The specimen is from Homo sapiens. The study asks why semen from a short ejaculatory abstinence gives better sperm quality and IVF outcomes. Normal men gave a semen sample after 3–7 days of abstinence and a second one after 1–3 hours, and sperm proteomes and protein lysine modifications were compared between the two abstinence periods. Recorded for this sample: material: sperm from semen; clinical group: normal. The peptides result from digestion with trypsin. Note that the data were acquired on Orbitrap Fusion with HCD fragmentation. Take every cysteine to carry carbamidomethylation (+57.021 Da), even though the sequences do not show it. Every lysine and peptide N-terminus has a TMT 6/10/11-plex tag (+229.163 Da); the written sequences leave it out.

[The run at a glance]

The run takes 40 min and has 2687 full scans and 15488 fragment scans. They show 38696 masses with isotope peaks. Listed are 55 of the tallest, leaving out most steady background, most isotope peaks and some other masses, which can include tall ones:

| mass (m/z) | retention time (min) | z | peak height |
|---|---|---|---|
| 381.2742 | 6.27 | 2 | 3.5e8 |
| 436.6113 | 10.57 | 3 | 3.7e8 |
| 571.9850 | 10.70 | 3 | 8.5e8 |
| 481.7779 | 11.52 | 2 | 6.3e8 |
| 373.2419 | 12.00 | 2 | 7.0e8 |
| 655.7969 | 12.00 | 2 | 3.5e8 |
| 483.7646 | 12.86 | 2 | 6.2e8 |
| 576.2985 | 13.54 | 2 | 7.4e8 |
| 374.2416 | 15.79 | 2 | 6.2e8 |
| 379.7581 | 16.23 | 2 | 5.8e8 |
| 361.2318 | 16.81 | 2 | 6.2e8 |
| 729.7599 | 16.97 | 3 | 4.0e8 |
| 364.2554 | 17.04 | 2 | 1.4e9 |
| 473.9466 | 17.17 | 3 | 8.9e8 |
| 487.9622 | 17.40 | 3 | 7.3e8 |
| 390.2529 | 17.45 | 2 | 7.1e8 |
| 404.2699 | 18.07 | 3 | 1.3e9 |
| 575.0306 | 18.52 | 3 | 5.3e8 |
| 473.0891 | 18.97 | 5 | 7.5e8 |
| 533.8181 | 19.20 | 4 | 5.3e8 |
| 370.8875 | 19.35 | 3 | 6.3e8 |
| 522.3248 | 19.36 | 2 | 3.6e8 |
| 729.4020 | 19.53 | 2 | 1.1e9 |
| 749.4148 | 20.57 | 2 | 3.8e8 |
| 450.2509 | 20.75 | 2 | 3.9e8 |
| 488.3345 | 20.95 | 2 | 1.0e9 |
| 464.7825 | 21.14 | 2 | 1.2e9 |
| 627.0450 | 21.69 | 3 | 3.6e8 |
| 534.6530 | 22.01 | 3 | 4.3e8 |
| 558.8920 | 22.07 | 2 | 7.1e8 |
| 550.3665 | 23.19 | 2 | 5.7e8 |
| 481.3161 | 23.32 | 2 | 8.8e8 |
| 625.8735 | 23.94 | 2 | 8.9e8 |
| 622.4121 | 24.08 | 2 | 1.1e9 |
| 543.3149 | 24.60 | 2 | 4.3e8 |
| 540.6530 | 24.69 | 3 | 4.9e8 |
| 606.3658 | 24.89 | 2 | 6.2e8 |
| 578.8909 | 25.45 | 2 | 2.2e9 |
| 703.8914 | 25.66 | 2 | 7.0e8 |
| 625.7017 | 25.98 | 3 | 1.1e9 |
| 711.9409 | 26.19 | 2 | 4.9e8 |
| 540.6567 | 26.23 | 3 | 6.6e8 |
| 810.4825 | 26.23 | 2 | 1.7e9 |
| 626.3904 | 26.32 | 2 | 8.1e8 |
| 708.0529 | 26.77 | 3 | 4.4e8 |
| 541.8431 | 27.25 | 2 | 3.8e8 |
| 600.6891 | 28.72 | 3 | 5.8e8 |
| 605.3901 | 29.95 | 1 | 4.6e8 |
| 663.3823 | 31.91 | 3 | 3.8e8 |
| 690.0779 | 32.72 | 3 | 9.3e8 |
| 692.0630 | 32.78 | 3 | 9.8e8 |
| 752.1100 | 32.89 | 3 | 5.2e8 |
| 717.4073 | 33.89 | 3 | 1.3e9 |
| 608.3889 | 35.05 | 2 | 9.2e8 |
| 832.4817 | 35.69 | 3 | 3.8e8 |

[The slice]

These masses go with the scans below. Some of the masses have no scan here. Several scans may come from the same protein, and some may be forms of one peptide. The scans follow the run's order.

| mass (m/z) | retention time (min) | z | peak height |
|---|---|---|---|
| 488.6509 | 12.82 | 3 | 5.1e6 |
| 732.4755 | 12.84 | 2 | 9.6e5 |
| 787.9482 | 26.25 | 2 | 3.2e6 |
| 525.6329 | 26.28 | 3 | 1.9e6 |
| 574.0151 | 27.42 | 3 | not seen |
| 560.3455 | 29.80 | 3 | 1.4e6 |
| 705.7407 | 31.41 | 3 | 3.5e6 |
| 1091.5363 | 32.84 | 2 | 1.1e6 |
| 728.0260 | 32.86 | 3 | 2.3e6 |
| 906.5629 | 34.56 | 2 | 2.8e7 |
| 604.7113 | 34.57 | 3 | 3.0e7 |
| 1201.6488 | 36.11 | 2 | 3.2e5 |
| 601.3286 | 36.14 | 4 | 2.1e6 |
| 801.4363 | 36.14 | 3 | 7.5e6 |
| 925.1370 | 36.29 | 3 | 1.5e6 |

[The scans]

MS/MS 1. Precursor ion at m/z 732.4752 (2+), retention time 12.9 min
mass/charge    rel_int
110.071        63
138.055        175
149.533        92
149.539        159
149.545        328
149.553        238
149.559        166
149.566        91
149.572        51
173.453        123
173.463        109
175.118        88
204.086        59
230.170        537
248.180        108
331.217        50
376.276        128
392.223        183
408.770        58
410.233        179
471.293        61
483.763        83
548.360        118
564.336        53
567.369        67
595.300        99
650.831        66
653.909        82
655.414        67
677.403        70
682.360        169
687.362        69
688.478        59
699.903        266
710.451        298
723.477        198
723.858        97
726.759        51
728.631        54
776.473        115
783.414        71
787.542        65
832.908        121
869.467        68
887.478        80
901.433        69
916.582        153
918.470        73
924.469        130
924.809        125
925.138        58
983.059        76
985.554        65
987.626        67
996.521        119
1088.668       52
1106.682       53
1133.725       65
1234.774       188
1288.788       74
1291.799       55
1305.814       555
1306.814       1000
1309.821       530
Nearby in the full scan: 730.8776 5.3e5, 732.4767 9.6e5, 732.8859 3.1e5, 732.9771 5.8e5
Peak assignments: y1+ 376.276 | y3+ 548.360 | y4+ 677.403 | y5+ 776.473 | y6+ 1133.725 | y6++ 567.369 | b1+ 331.217 | b2+ 688.478 | b3+ 787.542 | b4+ 916.582 | b5+ 987.626 | b6+ 1088.668 | parent-H2O++ 723.477 | intact tag 230.170
Sequence: TKVEATK
P(correct): 90%
Source protein: Bifunctional glutamate/proline--tRNA ligase (EPRS1, P07814)

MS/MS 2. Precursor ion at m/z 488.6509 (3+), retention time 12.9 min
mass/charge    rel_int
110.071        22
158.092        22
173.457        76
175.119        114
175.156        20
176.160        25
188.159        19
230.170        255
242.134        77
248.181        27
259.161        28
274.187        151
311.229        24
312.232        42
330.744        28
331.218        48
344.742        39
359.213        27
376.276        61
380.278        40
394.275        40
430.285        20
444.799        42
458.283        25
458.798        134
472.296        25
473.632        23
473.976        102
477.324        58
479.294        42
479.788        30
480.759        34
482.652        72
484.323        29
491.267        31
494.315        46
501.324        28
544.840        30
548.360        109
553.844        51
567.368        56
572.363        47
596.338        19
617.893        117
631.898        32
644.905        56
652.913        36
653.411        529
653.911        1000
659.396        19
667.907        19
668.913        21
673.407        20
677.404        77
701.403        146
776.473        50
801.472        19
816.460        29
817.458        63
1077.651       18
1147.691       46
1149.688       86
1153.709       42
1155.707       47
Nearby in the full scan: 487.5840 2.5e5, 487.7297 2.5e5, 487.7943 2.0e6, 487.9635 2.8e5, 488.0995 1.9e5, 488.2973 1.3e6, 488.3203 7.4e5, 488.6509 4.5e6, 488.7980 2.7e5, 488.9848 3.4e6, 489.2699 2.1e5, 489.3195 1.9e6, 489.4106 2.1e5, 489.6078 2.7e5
The same neutral mass as scan 1, at another charge and at about the same time. The peaks in common include that scan's b1+, y1+, y3+, y4+, y5+ and y6++.
Peak assignments: y1+ 376.276 | y2+ 477.324 | y3+ 548.360 | y4+ 677.404 | y5+ 776.473 | y6++ 567.368 | b1+ 331.218 | b2++ 344.742 | b3++ 394.275 | b4++ 458.798 | b5++ 494.315 | b6++ 544.840 | y4-H2O+ 659.396 | parent-H2O+++ 482.652 | intact tag 230.170
Sequence: TKVEATK
P(correct): 99%
Source protein: Bifunctional glutamate/proline--tRNA ligase (EPRS1, P07814)

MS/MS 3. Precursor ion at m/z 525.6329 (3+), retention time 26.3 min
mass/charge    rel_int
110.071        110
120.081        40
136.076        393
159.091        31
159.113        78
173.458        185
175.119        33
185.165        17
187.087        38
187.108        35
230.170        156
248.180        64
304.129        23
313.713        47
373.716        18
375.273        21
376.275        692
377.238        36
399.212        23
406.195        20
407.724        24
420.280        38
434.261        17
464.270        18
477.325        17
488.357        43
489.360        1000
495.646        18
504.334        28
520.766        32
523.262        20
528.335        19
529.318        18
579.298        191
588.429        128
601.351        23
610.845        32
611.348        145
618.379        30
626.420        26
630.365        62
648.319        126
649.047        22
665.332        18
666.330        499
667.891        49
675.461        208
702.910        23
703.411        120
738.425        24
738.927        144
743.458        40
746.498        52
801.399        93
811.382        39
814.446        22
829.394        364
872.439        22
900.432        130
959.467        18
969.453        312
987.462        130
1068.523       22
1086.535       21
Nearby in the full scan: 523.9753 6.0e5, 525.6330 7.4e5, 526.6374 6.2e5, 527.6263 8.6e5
Peak assignments: y1+ 376.275 | y2+ 489.360 | y3+ 588.429 | y4+ 675.461 | y5+ 746.498 | b1+ 377.238 | b2+ 464.270 | b3+ 579.298 | b4+ 666.330 | b5+ 829.394 | b6+ 900.432 | b7+ 987.462 | b8+ 1086.535 | b4-H2O+ 648.319 | b5-H2O+ 811.382 | b7-H2O+ 969.453 | b8-H2O+ 1068.523 | a5+ 801.399 | a6+ 872.439 | a7+ 959.467 | SV-CO internal 159.113 | SV internal 187.108 | imm. F 120.081 | imm. Y 136.076 | intact tag 230.170
Sequence: FSDSYASVIK
P(correct): 99%
Source protein: CTP synthase 1 (CTPS1, P17812)

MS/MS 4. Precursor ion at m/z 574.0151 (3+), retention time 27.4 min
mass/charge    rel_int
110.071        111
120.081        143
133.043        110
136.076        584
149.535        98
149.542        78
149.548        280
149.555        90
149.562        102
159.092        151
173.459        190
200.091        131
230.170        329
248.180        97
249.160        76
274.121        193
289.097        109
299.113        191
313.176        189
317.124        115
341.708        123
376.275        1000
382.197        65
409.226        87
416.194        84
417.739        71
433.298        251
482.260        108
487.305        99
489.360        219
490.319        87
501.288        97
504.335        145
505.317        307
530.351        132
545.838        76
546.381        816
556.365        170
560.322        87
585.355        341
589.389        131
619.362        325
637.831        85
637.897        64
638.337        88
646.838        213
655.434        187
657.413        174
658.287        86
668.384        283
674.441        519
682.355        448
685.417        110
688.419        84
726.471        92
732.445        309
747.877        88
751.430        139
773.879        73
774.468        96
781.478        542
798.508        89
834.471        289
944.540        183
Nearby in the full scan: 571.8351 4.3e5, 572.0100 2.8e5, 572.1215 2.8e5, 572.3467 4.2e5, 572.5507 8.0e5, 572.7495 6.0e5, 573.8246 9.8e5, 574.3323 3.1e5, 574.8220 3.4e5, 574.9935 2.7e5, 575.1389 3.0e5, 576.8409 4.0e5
Peak assignments: no assignments
Sequence: no reliable match

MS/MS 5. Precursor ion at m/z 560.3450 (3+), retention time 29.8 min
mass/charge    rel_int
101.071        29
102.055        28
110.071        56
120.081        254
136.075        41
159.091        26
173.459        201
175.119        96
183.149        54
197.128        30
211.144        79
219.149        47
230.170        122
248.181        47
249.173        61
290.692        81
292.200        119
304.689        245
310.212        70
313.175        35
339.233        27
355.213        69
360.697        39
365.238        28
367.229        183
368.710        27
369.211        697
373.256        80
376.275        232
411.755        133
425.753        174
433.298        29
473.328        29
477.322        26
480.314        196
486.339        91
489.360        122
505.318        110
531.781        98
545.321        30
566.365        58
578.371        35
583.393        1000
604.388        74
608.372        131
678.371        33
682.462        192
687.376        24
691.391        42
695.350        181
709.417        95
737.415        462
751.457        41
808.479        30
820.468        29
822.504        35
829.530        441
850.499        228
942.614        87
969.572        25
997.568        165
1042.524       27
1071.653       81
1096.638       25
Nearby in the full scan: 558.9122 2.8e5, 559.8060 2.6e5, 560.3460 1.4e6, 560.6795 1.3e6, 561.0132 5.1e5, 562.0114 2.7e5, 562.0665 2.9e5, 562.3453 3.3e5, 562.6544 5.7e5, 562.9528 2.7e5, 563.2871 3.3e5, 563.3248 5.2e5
Peak assignments: y1+ 175.119 | y3+ 373.256 | y4+ 486.339 | y5+ 583.393 | y5++ 292.200 | y6+ 682.462 | y7+ 829.530 | y8+ 942.614 | y9+ 1071.653 | b1+ 367.229 | b2+ 480.314 | b3+ 608.372 | b3++ 304.689 | b4+ 737.415 | b4++ 369.211 | b5+ 850.499 | b5++ 425.753 | b6+ 997.568 | b7+ 1096.638 | y5-NH3+ 566.365 | b4-NH3++ 360.697 | a1+ 339.233 | a4+ 709.417 | a5+ 822.504 | a6+ 969.572 | PL-CO internal 183.149 | VP internal 197.128 | PL internal 211.144 | VPL internal 310.212 | imm. Q 101.071 | imm. E 102.055 | imm. H 110.071 | imm. F 120.081 | intact tag 230.170
Sequence: HLQEIFVPLVVR
P(correct): 99%
Source protein: Calcium-dependent secretion activator 2 (CADPS2, Q86UW7)

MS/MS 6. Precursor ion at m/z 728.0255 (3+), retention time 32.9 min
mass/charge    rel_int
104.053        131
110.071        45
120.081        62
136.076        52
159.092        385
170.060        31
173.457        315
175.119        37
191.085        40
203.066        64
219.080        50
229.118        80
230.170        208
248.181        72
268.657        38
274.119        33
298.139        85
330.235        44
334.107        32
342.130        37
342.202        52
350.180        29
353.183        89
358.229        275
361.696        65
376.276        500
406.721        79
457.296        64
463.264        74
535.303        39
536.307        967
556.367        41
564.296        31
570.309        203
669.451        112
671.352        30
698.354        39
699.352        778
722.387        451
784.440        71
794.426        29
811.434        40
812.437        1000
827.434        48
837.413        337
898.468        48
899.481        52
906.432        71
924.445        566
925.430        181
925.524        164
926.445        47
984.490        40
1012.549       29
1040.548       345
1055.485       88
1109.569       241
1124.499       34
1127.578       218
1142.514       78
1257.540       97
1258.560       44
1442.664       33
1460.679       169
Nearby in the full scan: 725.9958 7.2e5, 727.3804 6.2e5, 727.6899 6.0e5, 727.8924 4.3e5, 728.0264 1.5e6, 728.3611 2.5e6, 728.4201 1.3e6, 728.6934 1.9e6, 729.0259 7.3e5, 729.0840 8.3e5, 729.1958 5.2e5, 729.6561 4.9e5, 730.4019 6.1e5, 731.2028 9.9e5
Peak assignments: y1+ 376.276 | y2+ 536.307 | y2++ 268.657 | y3+ 722.387 | y3++ 361.696 | y4+ 837.413 | y5+ 924.445 | y6+ 1055.485 | y7+ 1142.514 | y8+ 1257.540 | b1+ 358.229 | b3+ 570.309 | b4+ 699.352 | b5+ 812.437 | b6+ 925.524 | b7+ 1040.548 | b8+ 1127.578 | b11+ 1460.679 | y3-NH3++ 353.183 | y5-H2O+ 906.432 | y7-H2O+ 1124.499 | b5-H2O+ 794.426 | b8-H2O+ 1109.569 | b11-H2O+ 1442.664 | a1+ 330.235 | a4+ 671.352 | a5+ 784.440 | a7+ 1012.549 | SM-CO internal 191.085 | DS internal 203.066 | SM internal 219.080 | LD internal 229.118 | DSM internal 334.107 | PDE internal 342.130 | LLD internal 342.202 | imm. M 104.053 | imm. W 159.092 | intact tag 230.170
Sequence: QPDELLDSMSDWCK
P(correct): 99%
Source protein: Oligoribonuclease, mitochondrial (REXO2, Q9Y3B8)

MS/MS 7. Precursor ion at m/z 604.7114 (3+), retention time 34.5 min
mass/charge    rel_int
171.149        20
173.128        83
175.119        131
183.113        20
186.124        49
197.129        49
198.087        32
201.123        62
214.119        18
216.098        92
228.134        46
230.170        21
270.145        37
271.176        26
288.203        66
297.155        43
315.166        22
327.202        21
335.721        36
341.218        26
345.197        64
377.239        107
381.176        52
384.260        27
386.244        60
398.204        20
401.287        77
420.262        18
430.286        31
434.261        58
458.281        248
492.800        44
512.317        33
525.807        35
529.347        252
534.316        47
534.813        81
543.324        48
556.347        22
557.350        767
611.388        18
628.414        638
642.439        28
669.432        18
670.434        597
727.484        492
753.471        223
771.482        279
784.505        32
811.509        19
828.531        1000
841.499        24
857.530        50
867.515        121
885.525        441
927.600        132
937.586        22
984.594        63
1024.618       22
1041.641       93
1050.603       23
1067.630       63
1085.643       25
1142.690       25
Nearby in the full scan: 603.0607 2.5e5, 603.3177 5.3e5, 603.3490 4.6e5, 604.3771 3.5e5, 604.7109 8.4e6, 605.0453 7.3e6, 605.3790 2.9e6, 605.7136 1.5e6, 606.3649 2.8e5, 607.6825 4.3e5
Peak assignments: y1+ 175.119 | y2+ 288.203 | y3+ 401.287 | y4+ 529.347 | y5+ 628.414 | y6+ 727.484 | y7+ 828.531 | y8+ 927.600 | y9+ 1041.641 | y10+ 1142.690 | b1+ 345.197 | b2+ 458.281 | b3+ 557.350 | b4+ 670.434 | b5+ 771.482 | b6+ 885.525 | b7+ 984.594 | b8+ 1085.643 | y2-NH3+ 271.176 | y3-NH3+ 384.260 | y4-NH3+ 512.317 | y5-NH3+ 611.388 | y7-NH3+ 811.509 | y9-NH3+ 1024.618 | b5-H2O+ 753.471 | b6-H2O+ 867.515 | b8-H2O+ 1067.630 | a2+ 430.286 | a4+ 642.439 | a6+ 857.530 | VT-CO internal 173.128 | VT-H2O internal 183.113 | NV-CO internal 186.124 | TN-H2O internal 198.087 | VT internal 201.123 | NV internal 214.119 | TN internal 216.098 | VQ internal 228.134 | TNV-H2O internal 297.155 | TNV internal 315.166 | VVQ internal 327.202 | VQL internal 341.218 | intact tag 230.170
Sequence: DIVLTNVTVVQLLR
P(correct): 99%
Source protein: Glyceraldehyde-3-phosphate dehydrogenase, testis-specific (GAPDHS, O14556)

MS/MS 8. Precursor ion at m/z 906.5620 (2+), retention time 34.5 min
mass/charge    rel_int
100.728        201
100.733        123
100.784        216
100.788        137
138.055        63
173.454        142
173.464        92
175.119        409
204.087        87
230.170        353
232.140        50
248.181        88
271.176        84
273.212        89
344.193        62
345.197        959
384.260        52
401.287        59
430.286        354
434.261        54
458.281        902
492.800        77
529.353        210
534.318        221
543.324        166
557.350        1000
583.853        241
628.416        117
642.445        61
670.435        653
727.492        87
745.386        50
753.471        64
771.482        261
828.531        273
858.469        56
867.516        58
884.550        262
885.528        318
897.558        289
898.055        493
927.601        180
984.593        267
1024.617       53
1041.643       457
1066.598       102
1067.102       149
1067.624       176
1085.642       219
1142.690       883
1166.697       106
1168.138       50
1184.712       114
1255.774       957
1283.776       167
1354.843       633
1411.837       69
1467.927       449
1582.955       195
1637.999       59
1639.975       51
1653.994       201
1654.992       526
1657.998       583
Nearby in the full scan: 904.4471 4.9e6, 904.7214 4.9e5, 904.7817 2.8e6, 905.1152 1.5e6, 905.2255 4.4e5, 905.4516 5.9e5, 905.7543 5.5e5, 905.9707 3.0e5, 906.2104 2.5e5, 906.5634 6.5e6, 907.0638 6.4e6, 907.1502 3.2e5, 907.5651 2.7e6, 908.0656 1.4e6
The same neutral mass as scan 7, in a different charge state and at about the same time. Recurring here: that scan's b8+, y1+, y3+, y5+, y7+, y8+, y9+ and y10+.
Peak assignments: y1+ 175.119 | y3+ 401.287 | y5+ 628.416 | y7+ 828.531 | y8+ 927.601 | y9+ 1041.643 | y10+ 1142.690 | y11+ 1255.774 | y12+ 1354.843 | y13+ 1467.927 | b1+ 345.197 | b2+ 458.281 | b3+ 557.350 | b4+ 670.435 | b5+ 771.482 | b6+ 885.528 | b7+ 984.593 | b8+ 1085.642 | b9+ 1184.712 | b10+ 1283.776 | b11+ 1411.837 | b13+ 1637.999 | y2-NH3+ 271.176 | y3-NH3+ 384.260 | y9-NH3+ 1024.617 | b5-H2O+ 753.471 | b6-H2O+ 867.516 | b8-H2O+ 1067.624 | b9-H2O+ 1166.697 | a2+ 430.286 | parent-H2O++ 897.558 | parent-NH3++ 898.055 | intact tag 230.170
Sequence: DIVLTNVTVVQLLR
P(correct): 99%
Source protein: Glyceraldehyde-3-phosphate dehydrogenase, testis-specific (GAPDHS, O14556)

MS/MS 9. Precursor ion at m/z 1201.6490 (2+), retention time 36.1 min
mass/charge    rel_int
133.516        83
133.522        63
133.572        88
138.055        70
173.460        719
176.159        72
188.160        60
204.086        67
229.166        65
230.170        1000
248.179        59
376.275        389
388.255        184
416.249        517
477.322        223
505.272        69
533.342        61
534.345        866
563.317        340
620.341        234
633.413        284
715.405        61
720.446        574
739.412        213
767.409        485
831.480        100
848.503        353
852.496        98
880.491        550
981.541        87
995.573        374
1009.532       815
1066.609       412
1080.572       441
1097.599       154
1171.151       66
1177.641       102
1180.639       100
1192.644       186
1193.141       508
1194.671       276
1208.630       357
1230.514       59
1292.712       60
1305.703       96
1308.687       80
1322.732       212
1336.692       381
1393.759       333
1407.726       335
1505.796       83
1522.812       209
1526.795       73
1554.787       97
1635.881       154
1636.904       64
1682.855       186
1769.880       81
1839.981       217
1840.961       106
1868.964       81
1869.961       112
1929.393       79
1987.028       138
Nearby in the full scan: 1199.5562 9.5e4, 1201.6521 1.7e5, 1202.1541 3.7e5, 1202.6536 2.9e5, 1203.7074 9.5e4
Peak assignments: y1+ 376.275 | y2+ 477.322 | y3+ 534.345 | y4+ 633.413 | y5+ 720.446 | y6+ 848.503 | y7+ 995.573 | y8+ 1066.609 | y9+ 1194.671 | y10+ 1322.732 | y11+ 1393.759 | y12+ 1522.812 | y13+ 1635.881 | y15+ 1839.981 | y16+ 1987.028 | b1+ 416.249 | b2+ 563.317 | b3+ 620.341 | b4+ 767.409 | b5+ 880.491 | b6+ 1009.532 | b7+ 1080.572 | b8+ 1208.630 | b9+ 1336.692 | b10+ 1407.726 | b11+ 1554.787 | b12+ 1682.855 | b13+ 1769.880 | b14+ 1868.964 | y6-NH3+ 831.480 | y9-NH3+ 1177.641 | y10-NH3+ 1305.703 | y12-NH3+ 1505.796 | a1+ 388.255 | a4+ 739.412 | a5+ 852.496 | a6+ 981.541 | a8+ 1180.639 | a9+ 1308.687 | a11+ 1526.795 | a14+ 1840.961 | parent-H2O++ 1192.644 | parent-NH3++ 1193.141 | intact tag 230.170 | b14+ isotope 1869.961
Sequence: WFGFLEAQQAFQSVGTK
P(correct): 99%
Source protein: Bifunctional glutamate/proline--tRNA ligase (EPRS1, P07814)

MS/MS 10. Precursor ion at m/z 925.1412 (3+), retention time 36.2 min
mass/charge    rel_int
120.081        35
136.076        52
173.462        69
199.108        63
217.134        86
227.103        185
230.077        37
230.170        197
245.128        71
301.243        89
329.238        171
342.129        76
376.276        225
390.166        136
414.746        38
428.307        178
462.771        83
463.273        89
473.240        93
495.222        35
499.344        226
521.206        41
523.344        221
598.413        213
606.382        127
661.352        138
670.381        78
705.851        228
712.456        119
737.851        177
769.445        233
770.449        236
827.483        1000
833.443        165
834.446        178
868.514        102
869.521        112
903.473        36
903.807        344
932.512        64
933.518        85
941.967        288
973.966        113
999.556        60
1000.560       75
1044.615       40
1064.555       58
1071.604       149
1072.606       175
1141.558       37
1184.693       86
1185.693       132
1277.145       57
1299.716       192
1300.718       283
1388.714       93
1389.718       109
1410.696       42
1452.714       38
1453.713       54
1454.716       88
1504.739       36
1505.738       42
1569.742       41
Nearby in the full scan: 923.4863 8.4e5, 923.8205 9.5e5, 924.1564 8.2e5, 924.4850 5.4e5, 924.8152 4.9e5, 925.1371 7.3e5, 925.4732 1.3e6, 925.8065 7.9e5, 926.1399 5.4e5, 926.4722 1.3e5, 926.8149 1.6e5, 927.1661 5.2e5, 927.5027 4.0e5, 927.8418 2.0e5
Peak assignments: y1+ 376.276 | y2+ 523.344 | y3+ 670.381 | y4+ 833.443 | y5+ 932.512 | y9++ 737.851 | y13++ 973.966 | b1+ 329.238 | b2+ 428.307 | b3+ 499.344 | b4+ 598.413 | b5+ 712.456 | b6+ 827.483 | b8+ 1071.604 | b9+ 1184.693 | b10+ 1299.716 | y3-CH4SO+ 606.382 | y4-CH4SO+ 769.445 | y5-CH4SO+ 868.514 | y6-CH4SO+ 999.556 | y9-CH4SO+ 1410.696 | y9-CH4SO++ 705.851 | y13-CH4SO++ 941.967 | a1+ 301.243 | parent-CH4SO+++ 903.807 | PF-CO internal 217.134 | ND internal 230.077 | PF internal 245.128 | DPFI internal 473.240 | imm. F 120.081 | imm. Y 136.076 | intact tag 230.170 | y5-CH4SO+ isotope 869.521 | y6-CH4SO+ isotope 1000.560 | b8+ isotope 1072.606 | b10+ isotope 1300.718
Sequence: VVAVNDPFIDPEYMVYM(+15.99)FK plus a sodium ion in place of a proton (+21.982 Da), site not determined
P(correct): 90%
Source protein: Glyceraldehyde-3-phosphate dehydrogenase, testis-specific (GAPDHS, O14556)

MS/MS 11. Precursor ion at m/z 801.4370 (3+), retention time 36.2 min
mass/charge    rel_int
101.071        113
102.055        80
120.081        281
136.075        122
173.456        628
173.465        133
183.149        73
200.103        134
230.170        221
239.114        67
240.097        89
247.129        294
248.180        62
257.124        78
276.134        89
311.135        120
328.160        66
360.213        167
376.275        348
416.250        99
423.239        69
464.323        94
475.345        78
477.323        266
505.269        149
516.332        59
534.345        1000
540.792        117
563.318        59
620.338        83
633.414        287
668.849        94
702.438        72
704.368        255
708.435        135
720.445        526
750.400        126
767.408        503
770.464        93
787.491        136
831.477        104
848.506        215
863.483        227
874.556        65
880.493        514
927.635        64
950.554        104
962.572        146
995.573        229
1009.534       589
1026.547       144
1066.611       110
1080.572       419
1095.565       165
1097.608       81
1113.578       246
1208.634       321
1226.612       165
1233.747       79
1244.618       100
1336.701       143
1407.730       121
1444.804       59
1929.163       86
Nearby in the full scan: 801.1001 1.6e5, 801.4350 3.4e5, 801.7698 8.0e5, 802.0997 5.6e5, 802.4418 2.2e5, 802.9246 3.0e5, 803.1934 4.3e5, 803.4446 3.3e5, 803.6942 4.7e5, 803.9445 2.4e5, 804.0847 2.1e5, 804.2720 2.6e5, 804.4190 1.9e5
The same neutral mass as scan 9, at another charge and at about the same time. Recurring here: scan 9's y1+, y2+, y3+, y4+, y5+, y6+, y7+ and y8+.
Peak assignments: y1+ 376.275 | y2+ 477.323 | y3+ 534.345 | y4+ 633.414 | y5+ 720.445 | y6+ 848.506 | y7+ 995.573 | y8+ 1066.611 | b1+ 416.250 | b2+ 563.318 | b3+ 620.338 | b4+ 767.408 | b5+ 880.493 | b6+ 1009.534 | b7+ 1080.572 | b8+ 1208.634 | b9+ 1336.701 | b10+ 1407.730 | y3-H2O+ 516.332 | y5-H2O+ 702.438 | y6-NH3+ 831.477 | AQ internal 200.103 | QQ internal 257.124 | FQ internal 276.134 | AQQ internal 328.160 | imm. Q 101.071 | imm. E 102.055 | imm. F 120.081 | intact tag 230.170
Sequence: WFGFLEAQQAFQSVGTK
P(correct): 99%
Source protein: Bifunctional glutamate/proline--tRNA ligase (EPRS1, P07814)

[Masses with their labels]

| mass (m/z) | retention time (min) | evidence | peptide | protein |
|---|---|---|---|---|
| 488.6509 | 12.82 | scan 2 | TKVEATK | EPRS1 |
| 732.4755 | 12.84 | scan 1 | TKVEATK | EPRS1 |
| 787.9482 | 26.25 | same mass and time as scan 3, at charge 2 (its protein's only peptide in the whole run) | FSDSYASVIK | CTPS1 (rests on one peptide) |
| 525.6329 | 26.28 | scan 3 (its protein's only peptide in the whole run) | FSDSYASVIK | CTPS1 (rests on one peptide) |
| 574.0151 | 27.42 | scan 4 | no label | - |
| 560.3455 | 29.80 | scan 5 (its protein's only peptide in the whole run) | HLQEIFVPLVVR | CADPS2 (rests on one peptide) |
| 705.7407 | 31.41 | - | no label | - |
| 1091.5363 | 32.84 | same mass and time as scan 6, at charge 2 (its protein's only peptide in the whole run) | QPDELLDSMSDWCK | REXO2 (rests on one peptide) |
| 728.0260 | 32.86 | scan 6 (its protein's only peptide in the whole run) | QPDELLDSMSDWCK | REXO2 (rests on one peptide) |
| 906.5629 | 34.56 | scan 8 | DIVLTNVTVVQLLR | GAPDHS |
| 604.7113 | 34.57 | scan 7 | DIVLTNVTVVQLLR | GAPDHS |
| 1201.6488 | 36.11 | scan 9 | WFGFLEAQQAFQSVGTK | EPRS1 |
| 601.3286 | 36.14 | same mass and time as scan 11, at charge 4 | WFGFLEAQQAFQSVGTK | EPRS1 |
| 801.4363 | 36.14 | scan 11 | WFGFLEAQQAFQSVGTK | EPRS1 |
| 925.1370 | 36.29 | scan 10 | VVAVNDPFIDPEYMVYM(+15.99)FK + a sodium ion in place of a proton (+21.982 Da) (site open) | GAPDHS |

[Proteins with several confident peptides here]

- Scans 1, 2, 9 and 11: 2 peptides of Bifunctional glutamate/proline--tRNA ligase (EPRS1, P07814). These scans cover residues 150-166 and 719-725 of its 1512 residues.
- Scans 7, 8 and 10: 2 peptides of Glyceraldehyde-3-phosphate dehydrogenase, testis-specific (GAPDHS, O14556). These scans cover residues 5-18 and 101-119 of its 408 residues.